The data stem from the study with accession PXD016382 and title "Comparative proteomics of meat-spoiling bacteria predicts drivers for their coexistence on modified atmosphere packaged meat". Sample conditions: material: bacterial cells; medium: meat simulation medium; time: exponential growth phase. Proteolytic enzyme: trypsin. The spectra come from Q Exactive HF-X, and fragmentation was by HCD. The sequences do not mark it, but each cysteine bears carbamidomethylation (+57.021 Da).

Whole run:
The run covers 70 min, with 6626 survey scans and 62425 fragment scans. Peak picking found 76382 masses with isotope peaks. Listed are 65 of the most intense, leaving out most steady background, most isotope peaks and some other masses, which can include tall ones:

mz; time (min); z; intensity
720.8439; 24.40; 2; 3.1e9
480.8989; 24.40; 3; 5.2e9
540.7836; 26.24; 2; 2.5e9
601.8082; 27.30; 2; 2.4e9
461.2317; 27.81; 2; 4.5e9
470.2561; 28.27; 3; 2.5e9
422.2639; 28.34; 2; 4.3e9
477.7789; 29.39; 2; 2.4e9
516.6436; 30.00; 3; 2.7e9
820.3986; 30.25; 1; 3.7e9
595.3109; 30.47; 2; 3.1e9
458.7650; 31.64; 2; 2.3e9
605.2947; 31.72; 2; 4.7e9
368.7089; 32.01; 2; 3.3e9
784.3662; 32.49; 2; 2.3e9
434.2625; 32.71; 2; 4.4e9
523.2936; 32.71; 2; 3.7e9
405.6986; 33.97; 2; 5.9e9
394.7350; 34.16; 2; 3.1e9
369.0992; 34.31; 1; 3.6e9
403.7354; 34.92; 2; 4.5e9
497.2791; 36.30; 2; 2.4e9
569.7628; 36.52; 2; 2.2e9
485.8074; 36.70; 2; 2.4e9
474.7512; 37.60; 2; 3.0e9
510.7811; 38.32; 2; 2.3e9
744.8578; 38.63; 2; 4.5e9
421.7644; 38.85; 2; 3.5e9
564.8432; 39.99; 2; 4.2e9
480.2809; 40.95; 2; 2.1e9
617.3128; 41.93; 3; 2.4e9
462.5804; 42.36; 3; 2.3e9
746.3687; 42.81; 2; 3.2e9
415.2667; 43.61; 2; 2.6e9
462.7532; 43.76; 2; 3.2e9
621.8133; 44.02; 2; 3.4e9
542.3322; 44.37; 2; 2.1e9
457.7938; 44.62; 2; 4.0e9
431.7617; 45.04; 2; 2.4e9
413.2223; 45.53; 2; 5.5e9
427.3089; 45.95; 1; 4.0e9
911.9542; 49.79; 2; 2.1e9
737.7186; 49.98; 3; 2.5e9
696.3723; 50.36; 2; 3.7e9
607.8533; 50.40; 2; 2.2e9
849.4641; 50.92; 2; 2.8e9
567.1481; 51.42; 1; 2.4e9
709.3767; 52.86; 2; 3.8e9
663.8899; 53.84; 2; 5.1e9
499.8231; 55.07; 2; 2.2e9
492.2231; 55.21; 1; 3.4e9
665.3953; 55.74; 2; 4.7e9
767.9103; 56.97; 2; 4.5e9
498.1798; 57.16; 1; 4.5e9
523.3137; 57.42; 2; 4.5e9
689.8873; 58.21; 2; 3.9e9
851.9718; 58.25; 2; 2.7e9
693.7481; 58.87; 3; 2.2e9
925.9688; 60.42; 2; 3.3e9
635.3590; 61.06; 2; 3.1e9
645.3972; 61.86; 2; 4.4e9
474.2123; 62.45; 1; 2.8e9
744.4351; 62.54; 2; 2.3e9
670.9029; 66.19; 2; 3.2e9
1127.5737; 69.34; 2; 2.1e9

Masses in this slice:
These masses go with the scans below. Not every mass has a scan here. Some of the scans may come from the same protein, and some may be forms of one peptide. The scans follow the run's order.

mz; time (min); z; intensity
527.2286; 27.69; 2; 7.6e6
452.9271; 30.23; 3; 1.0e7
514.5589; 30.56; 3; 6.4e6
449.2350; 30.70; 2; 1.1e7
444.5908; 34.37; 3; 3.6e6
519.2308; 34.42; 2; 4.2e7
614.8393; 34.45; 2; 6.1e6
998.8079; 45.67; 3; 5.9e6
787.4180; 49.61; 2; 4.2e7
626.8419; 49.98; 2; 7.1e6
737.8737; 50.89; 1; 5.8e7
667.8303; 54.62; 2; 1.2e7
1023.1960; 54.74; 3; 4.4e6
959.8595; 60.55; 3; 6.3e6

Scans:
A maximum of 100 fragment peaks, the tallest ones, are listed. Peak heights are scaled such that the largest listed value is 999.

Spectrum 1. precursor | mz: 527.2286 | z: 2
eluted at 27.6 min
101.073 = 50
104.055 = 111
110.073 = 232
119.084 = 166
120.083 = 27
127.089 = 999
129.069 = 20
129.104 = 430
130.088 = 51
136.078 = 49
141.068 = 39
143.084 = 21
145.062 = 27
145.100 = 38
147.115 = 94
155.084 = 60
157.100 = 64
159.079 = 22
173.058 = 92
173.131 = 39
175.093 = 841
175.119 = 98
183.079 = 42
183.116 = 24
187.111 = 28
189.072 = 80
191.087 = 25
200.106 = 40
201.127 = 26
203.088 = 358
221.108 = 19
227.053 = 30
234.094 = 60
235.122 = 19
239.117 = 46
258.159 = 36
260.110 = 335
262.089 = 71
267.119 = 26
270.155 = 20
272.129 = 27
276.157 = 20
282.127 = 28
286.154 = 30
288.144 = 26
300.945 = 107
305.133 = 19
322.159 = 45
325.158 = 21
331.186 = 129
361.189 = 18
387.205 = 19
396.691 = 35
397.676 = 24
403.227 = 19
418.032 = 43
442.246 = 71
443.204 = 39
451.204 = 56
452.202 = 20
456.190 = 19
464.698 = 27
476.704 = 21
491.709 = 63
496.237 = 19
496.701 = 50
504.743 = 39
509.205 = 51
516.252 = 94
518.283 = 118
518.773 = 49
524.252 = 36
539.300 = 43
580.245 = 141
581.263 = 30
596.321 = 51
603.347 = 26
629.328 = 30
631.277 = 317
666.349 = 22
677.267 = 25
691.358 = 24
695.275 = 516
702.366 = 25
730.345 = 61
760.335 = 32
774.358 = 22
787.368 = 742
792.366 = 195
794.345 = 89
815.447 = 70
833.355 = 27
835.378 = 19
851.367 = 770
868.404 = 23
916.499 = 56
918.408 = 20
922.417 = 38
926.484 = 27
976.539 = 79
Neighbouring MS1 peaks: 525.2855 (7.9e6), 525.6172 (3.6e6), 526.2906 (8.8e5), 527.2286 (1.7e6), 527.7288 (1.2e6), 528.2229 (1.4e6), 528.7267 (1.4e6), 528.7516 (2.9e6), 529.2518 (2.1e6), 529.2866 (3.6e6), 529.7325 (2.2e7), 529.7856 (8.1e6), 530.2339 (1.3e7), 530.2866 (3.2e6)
Candidate: AMGVDEEM(+15.99)R (confidence 99%)
Labelled peaks:
| m/z | ion |
|---|---|
| 104.06 | immonium M |
| 175.09 | a2 |
| 175.12 | y1 |
| 203.09 | b2 |
| 258.16 | y2-CH4SO |
| 260.11 | b3 |
| 272.13 | GVD internal |
| 305.13 | y2-NH3 |
| 322.16 | y2 |
| 387.21 | y3-CH4SO |
| 397.68 | y6^2 |
| 451.20 | y3 |
| 491.71 | y8^2 |
| 516.25 | y4-CH4SO |
| 580.25 | y4 |
| 631.28 | y5-CH4SO |
| 677.27 | y5-H2O |
| 695.28 | y5 |
| 730.35 | y6-CH4SO |
| 787.37 | y7-CH4SO |
| 794.35 | y6 |
| 833.36 | y7-H2O |
| 851.37 | y7 |
| 918.41 | y8-CH4SO |

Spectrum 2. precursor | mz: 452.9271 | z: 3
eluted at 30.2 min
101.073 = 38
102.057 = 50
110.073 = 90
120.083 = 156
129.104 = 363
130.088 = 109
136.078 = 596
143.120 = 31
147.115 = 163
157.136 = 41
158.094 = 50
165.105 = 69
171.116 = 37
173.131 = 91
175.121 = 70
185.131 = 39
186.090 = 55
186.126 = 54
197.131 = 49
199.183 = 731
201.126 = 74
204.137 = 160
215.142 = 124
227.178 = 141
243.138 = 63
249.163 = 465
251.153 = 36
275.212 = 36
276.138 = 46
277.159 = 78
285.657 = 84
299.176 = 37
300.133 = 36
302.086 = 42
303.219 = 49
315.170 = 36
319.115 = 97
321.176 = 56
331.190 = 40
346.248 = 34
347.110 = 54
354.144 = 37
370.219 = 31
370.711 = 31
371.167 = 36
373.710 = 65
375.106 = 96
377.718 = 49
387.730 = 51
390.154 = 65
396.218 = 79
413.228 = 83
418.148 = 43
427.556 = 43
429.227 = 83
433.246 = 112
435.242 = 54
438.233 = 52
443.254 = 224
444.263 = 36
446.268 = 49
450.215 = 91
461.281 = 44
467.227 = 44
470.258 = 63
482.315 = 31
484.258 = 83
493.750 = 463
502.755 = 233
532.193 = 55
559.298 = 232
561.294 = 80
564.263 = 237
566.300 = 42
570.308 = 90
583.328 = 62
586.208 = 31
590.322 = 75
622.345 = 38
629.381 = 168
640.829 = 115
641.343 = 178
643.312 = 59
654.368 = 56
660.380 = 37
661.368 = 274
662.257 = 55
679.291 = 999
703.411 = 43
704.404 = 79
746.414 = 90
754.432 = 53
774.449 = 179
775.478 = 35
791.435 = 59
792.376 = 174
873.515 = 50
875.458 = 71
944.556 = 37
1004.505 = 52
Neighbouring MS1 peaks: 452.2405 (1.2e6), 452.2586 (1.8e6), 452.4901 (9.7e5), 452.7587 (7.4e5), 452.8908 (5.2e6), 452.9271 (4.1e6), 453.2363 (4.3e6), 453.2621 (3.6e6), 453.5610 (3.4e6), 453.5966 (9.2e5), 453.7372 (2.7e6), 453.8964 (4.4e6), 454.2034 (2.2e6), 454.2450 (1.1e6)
Candidate: LGNQAVIAEDAKK (confidence 90%)
Labelled peaks:
| m/z | ion |
|---|---|
| 101.07 | immonium Q |
| 102.06 | immonium E |
| 129.10 | y1-H2O |
| 130.09 | y1-NH3 |
| 143.12 | a2 |
| 147.12 | y1 |
| 171.12 | b2 |
| 275.21 | y2 |
| 346.25 | y3 |
| 387.73 | y7^2 |
| 461.28 | y4 |
| 467.23 | b5-NH3 |
| 484.26 | b5 |
| 566.30 | b6-NH3 |
| 583.33 | b6 |
| 590.32 | y5 |
| 622.35 | y12^2 |
| 661.37 | y6 |
| 774.45 | y7 |
| 873.52 | y8 |
| 944.56 | y9 |

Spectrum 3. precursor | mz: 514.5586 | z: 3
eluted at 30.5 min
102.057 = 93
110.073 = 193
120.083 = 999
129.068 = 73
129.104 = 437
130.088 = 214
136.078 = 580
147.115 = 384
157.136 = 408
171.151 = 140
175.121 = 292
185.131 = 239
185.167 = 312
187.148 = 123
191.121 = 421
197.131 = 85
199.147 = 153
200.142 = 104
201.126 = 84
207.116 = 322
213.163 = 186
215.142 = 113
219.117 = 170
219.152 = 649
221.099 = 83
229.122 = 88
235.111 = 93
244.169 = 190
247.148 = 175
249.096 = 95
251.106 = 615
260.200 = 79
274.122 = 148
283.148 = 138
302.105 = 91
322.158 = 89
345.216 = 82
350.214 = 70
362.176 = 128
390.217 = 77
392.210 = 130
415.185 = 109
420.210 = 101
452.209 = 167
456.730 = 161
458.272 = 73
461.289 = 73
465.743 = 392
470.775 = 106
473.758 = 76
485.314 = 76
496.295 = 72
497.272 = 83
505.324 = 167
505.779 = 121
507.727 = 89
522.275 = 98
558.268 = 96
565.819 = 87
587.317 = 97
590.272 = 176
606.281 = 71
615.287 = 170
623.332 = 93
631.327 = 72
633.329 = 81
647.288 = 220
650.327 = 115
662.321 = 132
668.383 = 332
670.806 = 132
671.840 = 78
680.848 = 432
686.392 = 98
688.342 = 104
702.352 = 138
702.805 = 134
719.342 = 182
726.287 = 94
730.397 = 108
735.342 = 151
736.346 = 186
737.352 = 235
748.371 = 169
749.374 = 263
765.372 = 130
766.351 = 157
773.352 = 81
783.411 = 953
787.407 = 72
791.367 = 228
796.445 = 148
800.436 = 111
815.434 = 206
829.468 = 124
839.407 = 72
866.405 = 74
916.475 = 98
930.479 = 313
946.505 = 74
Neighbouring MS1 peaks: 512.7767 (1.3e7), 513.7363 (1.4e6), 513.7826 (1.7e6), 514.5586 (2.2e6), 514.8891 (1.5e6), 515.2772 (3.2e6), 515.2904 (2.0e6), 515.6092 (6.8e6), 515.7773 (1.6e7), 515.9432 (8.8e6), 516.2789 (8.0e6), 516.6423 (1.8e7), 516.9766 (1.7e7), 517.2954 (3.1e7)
Candidate: M(+15.99)TNFEHDESIM(+15.99)R (confidence 90%)
Labelled peaks:
| m/z | ion |
|---|---|
| 102.06 | immonium E |
| 110.07 | immonium H |
| 120.08 | immonium F |
| 175.12 | y1 |
| 221.10 | a2 |
| 249.10 | b2 |
| 322.16 | y2 |
| 420.21 | y7-CH4SO^2 |
| 452.21 | y7^2 |
| 507.73 | y8-H2O^2 |
| 522.28 | y4 |
| 558.27 | y9-CH4SO^2 |
| 590.27 | y9^2 |
| 615.29 | y10-CH4SO^2 |
| 647.29 | y10^2 |
| 702.35 | y6-CH4SO |
| 766.35 | y6 |
| 839.41 | y7-CH4SO |

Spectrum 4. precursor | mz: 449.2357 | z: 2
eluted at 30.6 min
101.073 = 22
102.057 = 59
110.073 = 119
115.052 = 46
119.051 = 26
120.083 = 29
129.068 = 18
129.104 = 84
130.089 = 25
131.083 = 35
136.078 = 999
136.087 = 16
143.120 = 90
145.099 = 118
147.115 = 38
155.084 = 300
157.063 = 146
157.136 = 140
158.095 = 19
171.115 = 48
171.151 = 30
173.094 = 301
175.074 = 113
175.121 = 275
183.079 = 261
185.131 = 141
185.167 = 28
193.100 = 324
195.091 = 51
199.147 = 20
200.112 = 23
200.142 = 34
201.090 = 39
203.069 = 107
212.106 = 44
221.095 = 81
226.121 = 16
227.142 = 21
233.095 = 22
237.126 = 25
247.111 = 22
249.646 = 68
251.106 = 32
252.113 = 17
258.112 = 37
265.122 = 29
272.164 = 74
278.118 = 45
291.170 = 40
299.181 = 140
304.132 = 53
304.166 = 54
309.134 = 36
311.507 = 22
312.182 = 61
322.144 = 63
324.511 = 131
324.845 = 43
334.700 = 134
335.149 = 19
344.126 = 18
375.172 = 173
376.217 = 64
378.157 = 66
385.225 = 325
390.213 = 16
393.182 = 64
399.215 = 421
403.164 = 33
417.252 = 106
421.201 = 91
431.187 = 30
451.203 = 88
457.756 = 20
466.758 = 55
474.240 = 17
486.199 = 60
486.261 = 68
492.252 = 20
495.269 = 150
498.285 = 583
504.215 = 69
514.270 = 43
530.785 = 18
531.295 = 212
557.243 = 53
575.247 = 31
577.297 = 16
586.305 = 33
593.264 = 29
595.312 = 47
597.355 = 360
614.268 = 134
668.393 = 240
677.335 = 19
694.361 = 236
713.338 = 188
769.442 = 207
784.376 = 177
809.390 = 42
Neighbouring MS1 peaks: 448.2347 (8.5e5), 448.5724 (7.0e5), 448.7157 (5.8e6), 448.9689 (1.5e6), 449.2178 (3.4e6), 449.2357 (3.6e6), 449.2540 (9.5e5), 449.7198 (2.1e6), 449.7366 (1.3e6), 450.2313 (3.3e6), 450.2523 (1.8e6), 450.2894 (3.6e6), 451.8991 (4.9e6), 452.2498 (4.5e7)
Candidate: IAVYCGSK (confidence 99%)
Labelled peaks:
| m/z | ion |
|---|---|
| 129.10 | y1-H2O |
| 130.09 | y1-NH3 |
| 136.08 | immonium Y |
| 147.12 | y1 |
| 157.14 | a2 |
| 185.13 | b2 |
| 291.17 | y3 |
| 451.20 | y4 |
| 614.27 | y5 |
| 713.34 | y6 |
| 784.38 | y7 |
Another precursor seems to contribute: SDYNLER (2+), giving y1 175.12, b2 203.07, y2 304.17, y3 417.25, y4 531.30, b5 593.26, y5 694.36, y6 809.39

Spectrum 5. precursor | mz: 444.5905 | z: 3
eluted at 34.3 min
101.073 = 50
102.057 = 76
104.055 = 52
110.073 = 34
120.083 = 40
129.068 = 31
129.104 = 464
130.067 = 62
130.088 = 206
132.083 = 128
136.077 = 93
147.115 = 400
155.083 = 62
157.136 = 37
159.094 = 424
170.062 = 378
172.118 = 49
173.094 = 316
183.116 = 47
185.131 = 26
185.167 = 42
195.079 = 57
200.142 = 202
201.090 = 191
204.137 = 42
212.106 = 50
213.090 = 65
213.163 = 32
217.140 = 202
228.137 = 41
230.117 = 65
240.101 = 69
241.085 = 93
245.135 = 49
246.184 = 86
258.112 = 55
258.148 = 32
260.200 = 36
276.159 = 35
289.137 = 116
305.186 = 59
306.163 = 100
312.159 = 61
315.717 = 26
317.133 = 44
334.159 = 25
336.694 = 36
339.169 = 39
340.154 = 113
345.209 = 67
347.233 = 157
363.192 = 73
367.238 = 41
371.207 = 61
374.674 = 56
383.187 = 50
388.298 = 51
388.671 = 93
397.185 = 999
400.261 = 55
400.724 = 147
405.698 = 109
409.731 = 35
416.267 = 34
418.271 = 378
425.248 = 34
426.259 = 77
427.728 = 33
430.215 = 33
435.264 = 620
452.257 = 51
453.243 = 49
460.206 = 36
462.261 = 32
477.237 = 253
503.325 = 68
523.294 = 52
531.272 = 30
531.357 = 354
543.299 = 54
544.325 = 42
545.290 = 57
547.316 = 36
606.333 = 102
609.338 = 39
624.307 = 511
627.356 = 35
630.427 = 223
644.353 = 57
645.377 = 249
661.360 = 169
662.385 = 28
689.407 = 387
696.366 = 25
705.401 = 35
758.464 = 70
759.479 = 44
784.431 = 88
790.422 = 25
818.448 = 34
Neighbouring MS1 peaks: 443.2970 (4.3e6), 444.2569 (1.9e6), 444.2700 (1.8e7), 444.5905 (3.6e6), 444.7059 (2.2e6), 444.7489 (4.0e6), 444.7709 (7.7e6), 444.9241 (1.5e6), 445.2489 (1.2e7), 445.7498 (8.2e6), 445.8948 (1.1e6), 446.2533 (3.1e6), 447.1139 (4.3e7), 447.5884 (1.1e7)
Candidate: IKGELYHLTEK isolated at M+1 (confidence 85%)
Labelled peaks:
| m/z | ion |
|---|---|
| 102.06 | immonium E |
| 110.07 | immonium H |
| 129.10 | y1-H2O |
| 130.07 | y2-NH3^2 |
| 130.09 | y1-NH3 |
| 136.08 | immonium Y |
| 147.12 | y1 |
| 258.15 | y2-H2O |
| 276.16 | y2 |
| 452.26 | y7^2 |
| 545.29 | y9^2 |
| 609.34 | y10^2 |
| 627.36 | y5 |
| 790.42 | y6 |

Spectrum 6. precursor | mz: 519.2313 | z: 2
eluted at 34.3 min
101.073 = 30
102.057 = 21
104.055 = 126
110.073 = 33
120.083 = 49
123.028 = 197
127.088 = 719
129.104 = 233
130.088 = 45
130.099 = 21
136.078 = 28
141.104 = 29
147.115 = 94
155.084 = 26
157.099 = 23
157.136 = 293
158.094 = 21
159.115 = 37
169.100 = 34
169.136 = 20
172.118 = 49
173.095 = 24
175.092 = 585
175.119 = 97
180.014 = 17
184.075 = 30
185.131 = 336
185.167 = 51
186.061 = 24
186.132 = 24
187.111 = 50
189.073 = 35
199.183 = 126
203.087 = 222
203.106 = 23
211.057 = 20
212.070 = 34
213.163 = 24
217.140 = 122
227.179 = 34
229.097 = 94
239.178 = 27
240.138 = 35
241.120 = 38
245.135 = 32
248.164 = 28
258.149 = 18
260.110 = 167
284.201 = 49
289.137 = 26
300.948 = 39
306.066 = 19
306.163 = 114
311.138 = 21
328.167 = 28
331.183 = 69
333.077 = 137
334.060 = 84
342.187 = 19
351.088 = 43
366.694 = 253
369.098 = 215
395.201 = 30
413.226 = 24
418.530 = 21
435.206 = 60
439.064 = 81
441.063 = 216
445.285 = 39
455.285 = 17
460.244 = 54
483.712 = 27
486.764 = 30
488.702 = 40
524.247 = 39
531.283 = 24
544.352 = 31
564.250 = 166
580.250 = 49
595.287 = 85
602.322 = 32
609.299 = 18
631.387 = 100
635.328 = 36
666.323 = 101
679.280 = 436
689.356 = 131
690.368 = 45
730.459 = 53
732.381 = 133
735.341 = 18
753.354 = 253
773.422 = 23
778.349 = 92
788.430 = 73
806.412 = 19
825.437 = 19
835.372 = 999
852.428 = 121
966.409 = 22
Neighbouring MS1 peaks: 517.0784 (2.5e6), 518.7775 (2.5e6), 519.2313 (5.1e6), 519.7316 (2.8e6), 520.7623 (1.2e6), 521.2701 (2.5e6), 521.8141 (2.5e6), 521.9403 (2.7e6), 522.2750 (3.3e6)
Relative to scan 1, this peptide measures about 15.99 Da lighter. Shared peaks include scan 1's b2, b3 and y1. Shifted by that mass: that scan's y2 to 306.16, y3 to 435.21, y4 to 564.25, y5 to 679.28, y6 to 778.35.
Candidate: AMGVDEEMR (confidence 99%)
Labelled peaks:
| m/z | ion |
|---|---|
| 102.06 | immonium E |
| 104.06 | immonium M |
| 158.09 | y1-NH3 |
| 175.09 | a2 |
| 175.12 | y1 |
| 203.09 | b2 |
| 260.11 | b3 |
| 289.14 | y2-NH3 |
| 306.16 | y2 |
| 435.21 | y3 |
| 483.71 | y8^2 |
| 564.25 | y4 |
| 679.28 | y5 |
| 778.35 | y6 |
| 835.37 | y7 |
| 966.41 | y8 |

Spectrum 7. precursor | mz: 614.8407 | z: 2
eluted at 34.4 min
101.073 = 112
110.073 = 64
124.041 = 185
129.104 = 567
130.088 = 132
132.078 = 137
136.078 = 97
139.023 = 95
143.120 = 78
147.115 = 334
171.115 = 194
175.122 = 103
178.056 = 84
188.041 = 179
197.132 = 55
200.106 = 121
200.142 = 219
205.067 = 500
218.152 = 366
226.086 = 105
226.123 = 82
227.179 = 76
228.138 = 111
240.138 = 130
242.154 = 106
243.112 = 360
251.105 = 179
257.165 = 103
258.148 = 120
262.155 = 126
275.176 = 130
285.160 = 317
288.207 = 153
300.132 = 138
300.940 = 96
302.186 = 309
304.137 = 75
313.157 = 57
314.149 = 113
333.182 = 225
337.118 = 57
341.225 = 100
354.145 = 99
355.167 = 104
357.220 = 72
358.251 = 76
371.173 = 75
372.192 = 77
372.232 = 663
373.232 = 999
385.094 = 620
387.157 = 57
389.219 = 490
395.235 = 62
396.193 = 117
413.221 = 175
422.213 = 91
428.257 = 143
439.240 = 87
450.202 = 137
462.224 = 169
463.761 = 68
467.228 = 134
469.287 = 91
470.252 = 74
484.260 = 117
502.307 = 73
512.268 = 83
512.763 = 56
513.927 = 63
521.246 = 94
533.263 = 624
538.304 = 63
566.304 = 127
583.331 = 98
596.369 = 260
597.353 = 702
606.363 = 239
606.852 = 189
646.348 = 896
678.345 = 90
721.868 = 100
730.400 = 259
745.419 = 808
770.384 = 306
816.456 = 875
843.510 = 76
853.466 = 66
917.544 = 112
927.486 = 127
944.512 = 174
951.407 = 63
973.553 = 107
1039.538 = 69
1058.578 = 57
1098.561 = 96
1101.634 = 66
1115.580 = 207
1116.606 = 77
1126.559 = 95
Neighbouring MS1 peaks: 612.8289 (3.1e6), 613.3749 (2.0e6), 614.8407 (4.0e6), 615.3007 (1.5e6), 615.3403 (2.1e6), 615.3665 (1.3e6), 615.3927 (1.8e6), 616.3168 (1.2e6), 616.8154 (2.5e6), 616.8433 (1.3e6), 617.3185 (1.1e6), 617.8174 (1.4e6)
Against scan 2, this peptide measures about 128.09 Da lighter. Shared peaks include scan 2's b2, b5, b6 and y1. Moved by the same mass: that scan's y3 to 218.15 (y2 here), y4 to 333.18 (y3 here), y5 to 462.22 (y4 here), y6 to 533.26 (y5 here), y7 to 646.35 (y6 here).
Candidate: LGNQAVIAEDAK (confidence 99%)
Labelled peaks:
| m/z | ion |
|---|---|
| 101.07 | immonium Q |
| 129.10 | y1-H2O |
| 130.09 | y1-NH3 |
| 143.12 | a2 |
| 147.12 | y1 |
| 171.12 | b2 |
| 200.14 | y2-H2O |
| 218.15 | y2 |
| 257.17 | a3 |
| 285.16 | b3 |
| 300.13 | GNQ internal |
| 314.15 | NQA internal |
| 333.18 | y3 |
| 371.17 | GNQA internal |
| 387.16 | AEDA internal |
| 396.19 | b4-NH3 |
| 413.22 | b4 |
| 462.22 | y4 |
| 463.76 | y9-H2O^2 |
| 467.23 | b5-NH3 |
| 484.26 | b5 |
| 533.26 | y5 |
| 566.30 | b6-NH3 |
| 583.33 | b6 |
| 646.35 | y6 |
| 745.42 | y7 |
| 816.46 | y8 |
| 927.49 | y9-NH3 |
| 944.51 | y9 |
| 1098.56 | y11-NH3 |
| 1115.58 | y11 |

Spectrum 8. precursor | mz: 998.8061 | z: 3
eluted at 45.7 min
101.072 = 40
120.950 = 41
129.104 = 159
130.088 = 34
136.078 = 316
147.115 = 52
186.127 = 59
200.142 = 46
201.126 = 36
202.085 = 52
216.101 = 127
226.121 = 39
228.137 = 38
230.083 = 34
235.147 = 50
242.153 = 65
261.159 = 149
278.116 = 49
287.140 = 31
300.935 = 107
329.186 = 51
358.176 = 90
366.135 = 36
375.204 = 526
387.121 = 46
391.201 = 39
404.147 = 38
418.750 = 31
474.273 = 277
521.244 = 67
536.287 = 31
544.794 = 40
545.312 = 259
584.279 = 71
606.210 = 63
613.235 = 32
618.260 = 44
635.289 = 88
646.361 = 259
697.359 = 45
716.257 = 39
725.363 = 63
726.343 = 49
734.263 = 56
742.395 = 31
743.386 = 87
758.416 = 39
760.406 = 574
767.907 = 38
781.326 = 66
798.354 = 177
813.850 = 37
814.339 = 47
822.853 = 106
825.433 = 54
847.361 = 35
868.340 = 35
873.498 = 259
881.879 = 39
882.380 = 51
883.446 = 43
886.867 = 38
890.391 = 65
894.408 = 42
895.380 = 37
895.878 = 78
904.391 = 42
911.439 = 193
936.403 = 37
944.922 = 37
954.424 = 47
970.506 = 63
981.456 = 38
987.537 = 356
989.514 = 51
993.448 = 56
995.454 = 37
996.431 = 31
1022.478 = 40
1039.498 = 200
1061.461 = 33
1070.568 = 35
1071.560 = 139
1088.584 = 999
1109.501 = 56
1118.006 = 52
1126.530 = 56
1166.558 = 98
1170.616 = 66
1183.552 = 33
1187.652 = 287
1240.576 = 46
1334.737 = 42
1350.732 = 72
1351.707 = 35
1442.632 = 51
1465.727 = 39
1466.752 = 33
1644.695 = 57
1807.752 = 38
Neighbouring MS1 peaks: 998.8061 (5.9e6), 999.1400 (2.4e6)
Candidate: GKDGYNYLQSNSDSDYVTNLNTAVNNK (confidence 99%)
Labelled peaks:
| m/z | ion |
|---|---|
| 101.07 | immonium Q |
| 129.10 | y1-H2O |
| 130.09 | y1-NH3 |
| 136.08 | immonium Y |
| 147.12 | y1 |
| 186.13 | b2 |
| 200.14 | NL-CO internal |
| 201.13 | VT internal |
| 202.09 | SN internal |
| 216.10 | QS internal |
| 228.14 | NL internal |
| 242.15 | LQ internal |
| 261.16 | y2 |
| 278.12 | YN internal |
| 287.14 | NTA internal |
| 329.19 | LQS internal |
| 358.18 | b4 |
| 366.14 | SDY internal |
| 375.20 | y3 |
| 391.20 | NYL internal |
| 404.15 | SNSD internal |
| 474.27 | y4 |
| 521.24 | b5 |
| 536.29 | y10-NH3^2 |
| 544.79 | y10^2 |
| 545.31 | y5 |
| 618.26 | b6-NH3 |
| 635.29 | b6 |
| 646.36 | y6 |
| 742.40 | y7-H2O |
| 760.41 | y7 |
| 781.33 | b7-NH3 |
| 798.35 | b7 |
| 813.85 | b15-H2O^2 |
| 814.34 | b15-NH3^2 |
| 822.85 | b15^2 |
| 873.50 | y8 |
| 883.45 | a8 |
| 894.41 | b8-NH3 |
| 895.38 | b16-H2O^2 |
| 895.88 | b16-NH3^2 |
| 904.39 | b16^2 |
| 911.44 | b8 |
| 944.92 | b17-H2O^2 |
| 970.51 | y9-NH3 |
| 987.54 | y9 |
| 1022.48 | b9-NH3 |
| 1039.50 | b9 |
| 1061.46 | b19^2 |
| 1070.57 | y10-H2O |
| 1071.56 | y10-NH3 |
| 1088.58 | y10 |
| 1109.50 | b10-NH3 |
| 1118.01 | b20^2 |
| 1126.53 | b10 |
| 1170.62 | y11-NH3 |
| 1187.65 | y11 |
| 1240.58 | b11 |
| 1350.73 | y12 |
| 1442.63 | b13 |
| 1644.70 | b15 |
| 1807.75 | b16 |

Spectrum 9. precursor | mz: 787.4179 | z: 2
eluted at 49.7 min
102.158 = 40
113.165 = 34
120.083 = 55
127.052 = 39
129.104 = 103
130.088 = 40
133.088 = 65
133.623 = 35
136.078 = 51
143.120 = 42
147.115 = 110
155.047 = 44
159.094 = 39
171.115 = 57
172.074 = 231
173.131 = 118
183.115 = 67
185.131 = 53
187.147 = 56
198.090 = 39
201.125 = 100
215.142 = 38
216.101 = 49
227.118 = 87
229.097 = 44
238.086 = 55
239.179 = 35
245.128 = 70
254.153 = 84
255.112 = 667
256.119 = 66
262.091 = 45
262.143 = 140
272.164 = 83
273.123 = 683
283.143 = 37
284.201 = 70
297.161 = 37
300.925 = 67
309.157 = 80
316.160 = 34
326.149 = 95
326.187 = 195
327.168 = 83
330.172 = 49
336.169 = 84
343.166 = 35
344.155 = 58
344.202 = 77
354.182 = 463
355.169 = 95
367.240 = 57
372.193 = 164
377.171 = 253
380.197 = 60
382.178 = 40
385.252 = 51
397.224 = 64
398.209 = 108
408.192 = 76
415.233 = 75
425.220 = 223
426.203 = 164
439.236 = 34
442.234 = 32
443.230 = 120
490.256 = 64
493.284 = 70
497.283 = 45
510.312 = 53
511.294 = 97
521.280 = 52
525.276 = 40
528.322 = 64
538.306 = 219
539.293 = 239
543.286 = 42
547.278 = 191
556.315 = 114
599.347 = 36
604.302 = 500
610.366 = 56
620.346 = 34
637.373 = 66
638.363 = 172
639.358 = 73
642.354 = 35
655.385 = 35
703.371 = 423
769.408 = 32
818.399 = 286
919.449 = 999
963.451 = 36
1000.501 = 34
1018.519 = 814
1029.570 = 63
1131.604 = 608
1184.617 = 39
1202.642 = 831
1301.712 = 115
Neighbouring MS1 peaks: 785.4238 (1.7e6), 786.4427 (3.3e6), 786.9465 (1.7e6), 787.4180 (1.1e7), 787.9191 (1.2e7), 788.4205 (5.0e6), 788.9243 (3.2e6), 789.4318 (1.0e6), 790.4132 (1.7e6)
Candidate: GNTVALVTDVGGIDDK (confidence 99%)
Labelled peaks:
| m/z | ion |
|---|---|
| 129.10 | y1-H2O |
| 130.09 | y1-NH3 |
| 143.12 | VA-CO internal |
| 147.12 | y1 |
| 155.05 | b2-NH3 |
| 171.12 | VA internal |
| 172.07 | b2 |
| 173.13 | TV-CO internal |
| 183.12 | TV-H2O internal |
| 185.13 | AL internal |
| 198.09 | NT-H2O internal |
| 201.13 | TV internal |
| 216.10 | NT internal |
| 245.13 | a3 |
| 254.15 | TVA-H2O internal |
| 255.11 | b3-H2O |
| 262.14 | y2 |
| 272.16 | TVA internal |
| 273.12 | b3 |
| 284.20 | VAL internal |
| 343.17 | GGID internal |
| 354.18 | b4-H2O |
| 355.17 | b4-NH3 |
| 372.19 | b4 |
| 377.17 | y3 |
| 385.25 | TVAL internal |
| 415.23 | a5 |
| 425.22 | b5-H2O |
| 426.20 | b5-NH3 |
| 443.23 | b5 |
| 490.26 | y4 |
| 528.32 | a6 |
| 538.31 | b6-H2O |
| 539.29 | b6-NH3 |
| 547.28 | y5 |
| 556.32 | b6 |
| 604.30 | y6 |
| 637.37 | b7-H2O |
| 638.36 | b7-NH3 |
| 642.35 | y13-H2O^2 |
| 655.39 | b7 |
| 703.37 | y7 |
| 818.40 | y8 |
| 919.45 | y9 |
| 1000.50 | y10-H2O |
| 1018.52 | y10 |
| 1131.60 | y11 |
| 1202.64 | y12 |
| 1301.71 | y13 |

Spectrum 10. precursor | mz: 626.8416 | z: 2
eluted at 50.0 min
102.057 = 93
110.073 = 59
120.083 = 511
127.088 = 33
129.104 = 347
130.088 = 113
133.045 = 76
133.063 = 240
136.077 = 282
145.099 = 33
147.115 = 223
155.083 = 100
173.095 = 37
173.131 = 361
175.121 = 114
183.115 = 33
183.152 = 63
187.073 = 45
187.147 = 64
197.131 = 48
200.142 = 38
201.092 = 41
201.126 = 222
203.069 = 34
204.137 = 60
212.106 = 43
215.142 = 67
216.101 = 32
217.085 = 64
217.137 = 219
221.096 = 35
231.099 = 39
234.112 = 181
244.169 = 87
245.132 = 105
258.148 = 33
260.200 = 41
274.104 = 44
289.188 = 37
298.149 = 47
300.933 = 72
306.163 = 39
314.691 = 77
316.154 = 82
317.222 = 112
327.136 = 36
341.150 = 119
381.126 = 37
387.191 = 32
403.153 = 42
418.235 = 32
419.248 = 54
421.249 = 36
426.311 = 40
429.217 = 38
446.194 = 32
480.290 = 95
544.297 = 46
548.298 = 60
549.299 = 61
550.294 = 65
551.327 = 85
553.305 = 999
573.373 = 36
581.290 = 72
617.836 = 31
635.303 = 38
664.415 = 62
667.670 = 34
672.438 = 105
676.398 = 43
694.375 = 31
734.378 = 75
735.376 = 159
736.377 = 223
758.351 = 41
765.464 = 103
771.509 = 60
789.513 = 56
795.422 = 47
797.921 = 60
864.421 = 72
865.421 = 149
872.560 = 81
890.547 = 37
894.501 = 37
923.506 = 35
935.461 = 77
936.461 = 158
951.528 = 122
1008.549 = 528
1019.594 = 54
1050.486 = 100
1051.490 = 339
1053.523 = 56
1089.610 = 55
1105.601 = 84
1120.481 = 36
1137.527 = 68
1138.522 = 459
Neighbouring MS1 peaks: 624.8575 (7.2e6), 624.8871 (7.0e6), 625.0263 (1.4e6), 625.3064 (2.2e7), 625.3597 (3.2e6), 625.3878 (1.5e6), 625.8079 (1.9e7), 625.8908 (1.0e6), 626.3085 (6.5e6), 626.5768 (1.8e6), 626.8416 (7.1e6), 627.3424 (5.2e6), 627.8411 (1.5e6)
Candidate: FPGGETLAYGLK (confidence 99%)
Labelled peaks:
| m/z | ion |
|---|---|
| 102.06 | immonium E |
| 120.08 | immonium F |
| 129.10 | y1-H2O |
| 130.09 | y1-NH3 |
| 136.08 | immonium Y |
| 147.12 | y1 |
| 212.11 | PGG internal |
| 217.14 | a2 |
| 245.13 | b2 |
| 260.20 | y2 |
| 317.22 | y3 |
| 341.15 | PGGE internal |
| 480.29 | y4 |
| 544.30 | y11-H2O^2 |
| 551.33 | y5 |
| 553.31 | y11^2 |
| 617.84 | p-H2O^2 |
| 664.42 | y6 |
| 765.46 | y7 |
| 894.50 | y8 |
| 936.46 | b9 |
| 951.53 | y9 |
| 1008.55 | y10 |
| 1105.60 | y11 |
Another precursor seems to contribute: ISDAEWEIMR (2+), giving y1 175.12, b2 201.13, y2 306.16, b3 316.15, b4 387.19, y3 419.25, y5 734.38

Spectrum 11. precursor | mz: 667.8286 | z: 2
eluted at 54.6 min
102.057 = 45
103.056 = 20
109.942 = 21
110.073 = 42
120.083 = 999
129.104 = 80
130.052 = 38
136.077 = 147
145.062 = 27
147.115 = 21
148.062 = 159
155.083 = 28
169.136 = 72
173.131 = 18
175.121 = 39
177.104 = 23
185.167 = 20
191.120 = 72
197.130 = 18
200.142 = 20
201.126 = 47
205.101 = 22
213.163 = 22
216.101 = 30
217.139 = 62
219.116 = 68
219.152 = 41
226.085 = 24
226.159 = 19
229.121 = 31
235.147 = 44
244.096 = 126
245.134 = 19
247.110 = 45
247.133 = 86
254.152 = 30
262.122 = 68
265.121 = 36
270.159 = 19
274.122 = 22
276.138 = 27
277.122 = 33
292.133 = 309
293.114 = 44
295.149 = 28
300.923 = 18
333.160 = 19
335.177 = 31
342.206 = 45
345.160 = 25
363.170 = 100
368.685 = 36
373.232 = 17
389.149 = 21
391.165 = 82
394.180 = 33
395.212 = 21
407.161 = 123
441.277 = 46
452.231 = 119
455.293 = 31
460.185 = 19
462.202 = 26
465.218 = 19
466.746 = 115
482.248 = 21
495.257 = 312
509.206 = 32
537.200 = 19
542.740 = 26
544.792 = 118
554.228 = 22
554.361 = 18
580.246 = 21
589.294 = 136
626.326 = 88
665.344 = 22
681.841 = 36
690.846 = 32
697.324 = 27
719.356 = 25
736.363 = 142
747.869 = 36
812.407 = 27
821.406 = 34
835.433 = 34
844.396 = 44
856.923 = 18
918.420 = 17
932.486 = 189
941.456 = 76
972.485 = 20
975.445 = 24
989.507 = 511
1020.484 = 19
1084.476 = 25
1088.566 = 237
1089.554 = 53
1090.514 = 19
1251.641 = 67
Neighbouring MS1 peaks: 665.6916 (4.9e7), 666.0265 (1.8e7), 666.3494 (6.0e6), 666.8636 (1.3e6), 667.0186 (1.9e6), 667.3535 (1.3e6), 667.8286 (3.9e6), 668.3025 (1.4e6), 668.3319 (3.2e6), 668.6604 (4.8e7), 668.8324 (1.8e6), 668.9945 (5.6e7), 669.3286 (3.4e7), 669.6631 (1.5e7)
Candidate: IMKYEFEFVE (confidence 99%)
Labelled peaks:
| m/z | ion |
|---|---|
| 102.06 | immonium E |
| 120.08 | immonium F |
| 130.05 | y1-H2O |
| 136.08 | immonium Y |
| 148.06 | y1 |
| 217.14 | a2 |
| 229.12 | y2-H2O |
| 245.13 | b2 |
| 247.13 | y2 |
| 373.23 | b3 |
| 665.34 | b5 |
| 812.41 | b6 |
| 941.46 | b7 |
| 1090.51 | y8 |

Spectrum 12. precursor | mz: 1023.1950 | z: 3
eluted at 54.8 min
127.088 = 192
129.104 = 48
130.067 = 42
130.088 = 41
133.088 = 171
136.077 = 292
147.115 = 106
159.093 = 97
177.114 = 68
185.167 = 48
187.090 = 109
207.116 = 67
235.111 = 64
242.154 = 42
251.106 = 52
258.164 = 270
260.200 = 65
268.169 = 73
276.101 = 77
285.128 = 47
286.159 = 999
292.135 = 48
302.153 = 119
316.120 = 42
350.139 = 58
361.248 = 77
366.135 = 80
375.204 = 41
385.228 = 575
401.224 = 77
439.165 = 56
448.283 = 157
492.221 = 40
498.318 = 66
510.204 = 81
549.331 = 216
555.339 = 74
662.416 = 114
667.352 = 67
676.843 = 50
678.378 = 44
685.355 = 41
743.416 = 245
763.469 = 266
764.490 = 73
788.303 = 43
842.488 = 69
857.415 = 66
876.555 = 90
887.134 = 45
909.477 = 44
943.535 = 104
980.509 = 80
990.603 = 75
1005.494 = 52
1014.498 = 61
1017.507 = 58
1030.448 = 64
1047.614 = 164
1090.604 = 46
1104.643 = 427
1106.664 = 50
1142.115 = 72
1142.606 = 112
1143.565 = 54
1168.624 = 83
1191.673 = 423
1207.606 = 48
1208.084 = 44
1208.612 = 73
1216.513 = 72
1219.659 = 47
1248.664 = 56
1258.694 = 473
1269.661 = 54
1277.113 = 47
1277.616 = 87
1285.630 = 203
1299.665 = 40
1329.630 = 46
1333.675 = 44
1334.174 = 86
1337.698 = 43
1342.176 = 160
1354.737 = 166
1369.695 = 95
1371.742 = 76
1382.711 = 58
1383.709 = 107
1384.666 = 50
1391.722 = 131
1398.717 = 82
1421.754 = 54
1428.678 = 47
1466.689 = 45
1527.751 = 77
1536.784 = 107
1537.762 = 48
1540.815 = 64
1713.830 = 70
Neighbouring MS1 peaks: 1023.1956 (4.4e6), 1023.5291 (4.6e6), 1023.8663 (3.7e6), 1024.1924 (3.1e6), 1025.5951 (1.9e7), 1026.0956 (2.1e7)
Candidate: VWVIGVDRDQTEEGEYSGGNLTLTSTLK (confidence 99%)
Labelled peaks:
| m/z | ion |
|---|---|
| 129.10 | y1-H2O |
| 130.09 | y1-NH3 |
| 136.08 | immonium Y |
| 147.12 | y1 |
| 159.09 | immonium W |
| 251.11 | YS internal |
| 258.16 | a2 |
| 260.20 | y2 |
| 286.16 | b2 |
| 316.12 | EEG internal |
| 350.14 | GEY internal |
| 361.25 | y3 |
| 385.23 | b3 |
| 448.28 | y4 |
| 498.32 | b4 |
| 549.33 | y5 |
| 555.34 | b5 |
| 662.42 | y6 |
| 763.47 | y7 |
| 857.42 | b15^2 |
| 876.56 | y8 |
| 990.60 | y9 |
| 1005.49 | y19-H2O^2 |
| 1014.50 | y19^2 |
| 1017.51 | p-NH3^3 |
| 1047.61 | y10 |
| 1104.64 | y11 |
| 1168.62 | b10 |
| 1191.67 | y12 |
| 1269.66 | b11 |
| 1277.11 | y24-NH3^2 |
| 1277.62 | y24-NH3^2 iso1 |
| 1285.63 | y24^2 |
| 1333.68 | y25-NH3^2 |
| 1334.17 | y25-NH3^2 iso1 |
| 1337.70 | y13-NH3 |
| 1342.18 | y25^2 |
| 1354.74 | y13 |
| 1382.71 | y26-H2O^2 |
| 1391.72 | y26^2 |
| 1398.72 | b12 |
| 1527.75 | b13 |
| 1540.82 | y15 |
| 1713.83 | b15 |

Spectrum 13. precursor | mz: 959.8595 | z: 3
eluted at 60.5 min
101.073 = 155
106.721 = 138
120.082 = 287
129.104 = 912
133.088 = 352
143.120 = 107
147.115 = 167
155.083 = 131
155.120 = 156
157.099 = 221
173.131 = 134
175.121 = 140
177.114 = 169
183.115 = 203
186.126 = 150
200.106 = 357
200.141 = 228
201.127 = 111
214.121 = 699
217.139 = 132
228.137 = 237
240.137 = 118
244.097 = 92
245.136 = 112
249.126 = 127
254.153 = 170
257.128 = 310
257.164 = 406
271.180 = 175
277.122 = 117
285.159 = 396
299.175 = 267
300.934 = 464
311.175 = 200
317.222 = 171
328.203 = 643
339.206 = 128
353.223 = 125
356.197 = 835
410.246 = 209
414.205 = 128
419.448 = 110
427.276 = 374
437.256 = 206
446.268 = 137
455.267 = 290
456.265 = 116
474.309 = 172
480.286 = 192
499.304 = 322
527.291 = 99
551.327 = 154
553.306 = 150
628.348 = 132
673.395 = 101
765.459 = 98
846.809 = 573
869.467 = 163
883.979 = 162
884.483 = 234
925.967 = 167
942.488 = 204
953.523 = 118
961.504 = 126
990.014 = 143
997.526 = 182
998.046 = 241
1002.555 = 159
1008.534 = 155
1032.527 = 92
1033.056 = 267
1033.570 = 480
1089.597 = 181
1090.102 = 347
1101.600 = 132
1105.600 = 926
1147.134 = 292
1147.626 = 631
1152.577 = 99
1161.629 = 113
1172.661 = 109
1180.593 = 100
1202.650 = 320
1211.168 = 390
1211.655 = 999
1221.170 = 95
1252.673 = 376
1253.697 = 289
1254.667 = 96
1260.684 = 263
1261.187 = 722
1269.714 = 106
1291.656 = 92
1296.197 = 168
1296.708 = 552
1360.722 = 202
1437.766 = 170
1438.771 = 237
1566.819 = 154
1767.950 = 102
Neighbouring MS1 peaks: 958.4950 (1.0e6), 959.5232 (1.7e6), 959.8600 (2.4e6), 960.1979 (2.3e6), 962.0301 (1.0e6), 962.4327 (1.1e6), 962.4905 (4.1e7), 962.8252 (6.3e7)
Candidate: GVGAAVQDIAN(+0.98)LSIEGKFPGGETLAYGLK isolated at M+1 (confidence 55%) / GVGAAVQDIANLSIEGKFPGGETLAYGLK isolated at M+2 (confidence 30%)
Labelled peaks (best match):
| m/z | ion |
|---|---|
| 101.07 | immonium Q |
| 120.08 | immonium F |
| 129.10 | a2 |
| 147.12 | y1 |
| 157.10 | b2 |
| 186.13 | a3 |
| 200.11 | GAA internal |
| 214.12 | b3 |
| 228.14 | VGA internal |
| 244.10 | GGE internal |
| 257.16 | a4 |
| 285.16 | b4 |
| 299.18 | AVQ internal |
| 317.22 | y3 |
| 328.20 | a5 |
| 356.20 | b5 |
| 414.21 | AVQD internal |
| 437.26 | b6-H2O |
| 455.27 | b6 |
| 480.29 | y4 |
| 551.33 | y5 |
| 553.31 | y11^2 |
| 765.46 | y7 |
| 883.98 | y17^2 |
| 884.48 | y17^2 iso1 |
| 953.52 | p-H2O^3 |
| 998.05 | y19^2 |
| 1033.57 | y20^2 |
| 1090.10 | y21^2 |
| 1105.60 | y11 |
| 1147.63 | y22^2 |
| 1180.59 | b13-NH3 |
| 1202.65 | y23-H2O^2 |
| 1211.66 | y23^2 |
| 1252.67 | y12 |
| 1261.19 | y24^2 |
| 1296.71 | y25^2 |
| 1360.72 | y27^2 |
| 1438.77 | p^2 |
| 1566.82 | y15 |

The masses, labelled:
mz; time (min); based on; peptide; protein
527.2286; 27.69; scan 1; AMGVDEEM(+15.99)R; obgE
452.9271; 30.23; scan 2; LGNQAVIAEDAKK; Cytokinin riboside 5'-monophosphate phosphoribohydrolase (A0AAW9JW69)
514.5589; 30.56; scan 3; M(+15.99)TNFEHDESIM(+15.99)R; obgE
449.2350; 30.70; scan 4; IAVYCGSK; Cytokinin riboside 5'-monophosphate phosphoribohydrolase (A0AAW9JW69)
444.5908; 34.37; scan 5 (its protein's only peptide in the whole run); IKGELYHLTEK isolated at M+1; Gamma-glutamylcyclotransferase family protein (A0AAW9K8B7) (rests on one peptide)
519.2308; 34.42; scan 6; AMGVDEEMR; obgE
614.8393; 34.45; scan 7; LGNQAVIAEDAK; Cytokinin riboside 5'-monophosphate phosphoribohydrolase (A0AAW9JW69)
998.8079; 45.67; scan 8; GKDGYNYLQSNSDSDYVTNLNTAVNNK; BMP family protein (A0AAW9JQV6)
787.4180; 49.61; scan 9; GNTVALVTDVGGIDDK; BMP family protein (A0AAW9JQV6)
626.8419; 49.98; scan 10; FPGGETLAYGLK; BMP family protein (A0AAW9JQV6)
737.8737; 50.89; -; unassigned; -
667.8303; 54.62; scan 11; IMKYEFEFVE; obgE
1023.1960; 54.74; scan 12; VWVIGVDRDQTEEGEYSGGNLTLTSTLK; BMP family protein (A0AAW9JQV6)
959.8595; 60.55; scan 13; GVGAAVQDIAN(+0.98)LSIEGKFPGGETLAYGLK isolated at M+1 (uncertain); BMP family protein (A0AAW9JQV6)

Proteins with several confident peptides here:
- Scans 1, 3, 6 and 11: 3 peptides of GTPase Obg (obgE, A0AAW9JWZ7). These scans cover residues 388-399, 406-414 and 426-435 of its 435 residues.
- Scans 2, 4 and 7: 3 peptides of Cytokinin riboside 5'-monophosphate phosphoribohydrolase (RAK27_09405, A0AAW9JW69). These scans cover residues 4-24 of its 187 residues.
- Scans 8, 9, 10, 12 and 13: 5 peptides of BMP family protein (RAK27_09345, A0AAW9JQV6). These scans cover residues 40-55, 77-103 and 257-313 of its 354 residues.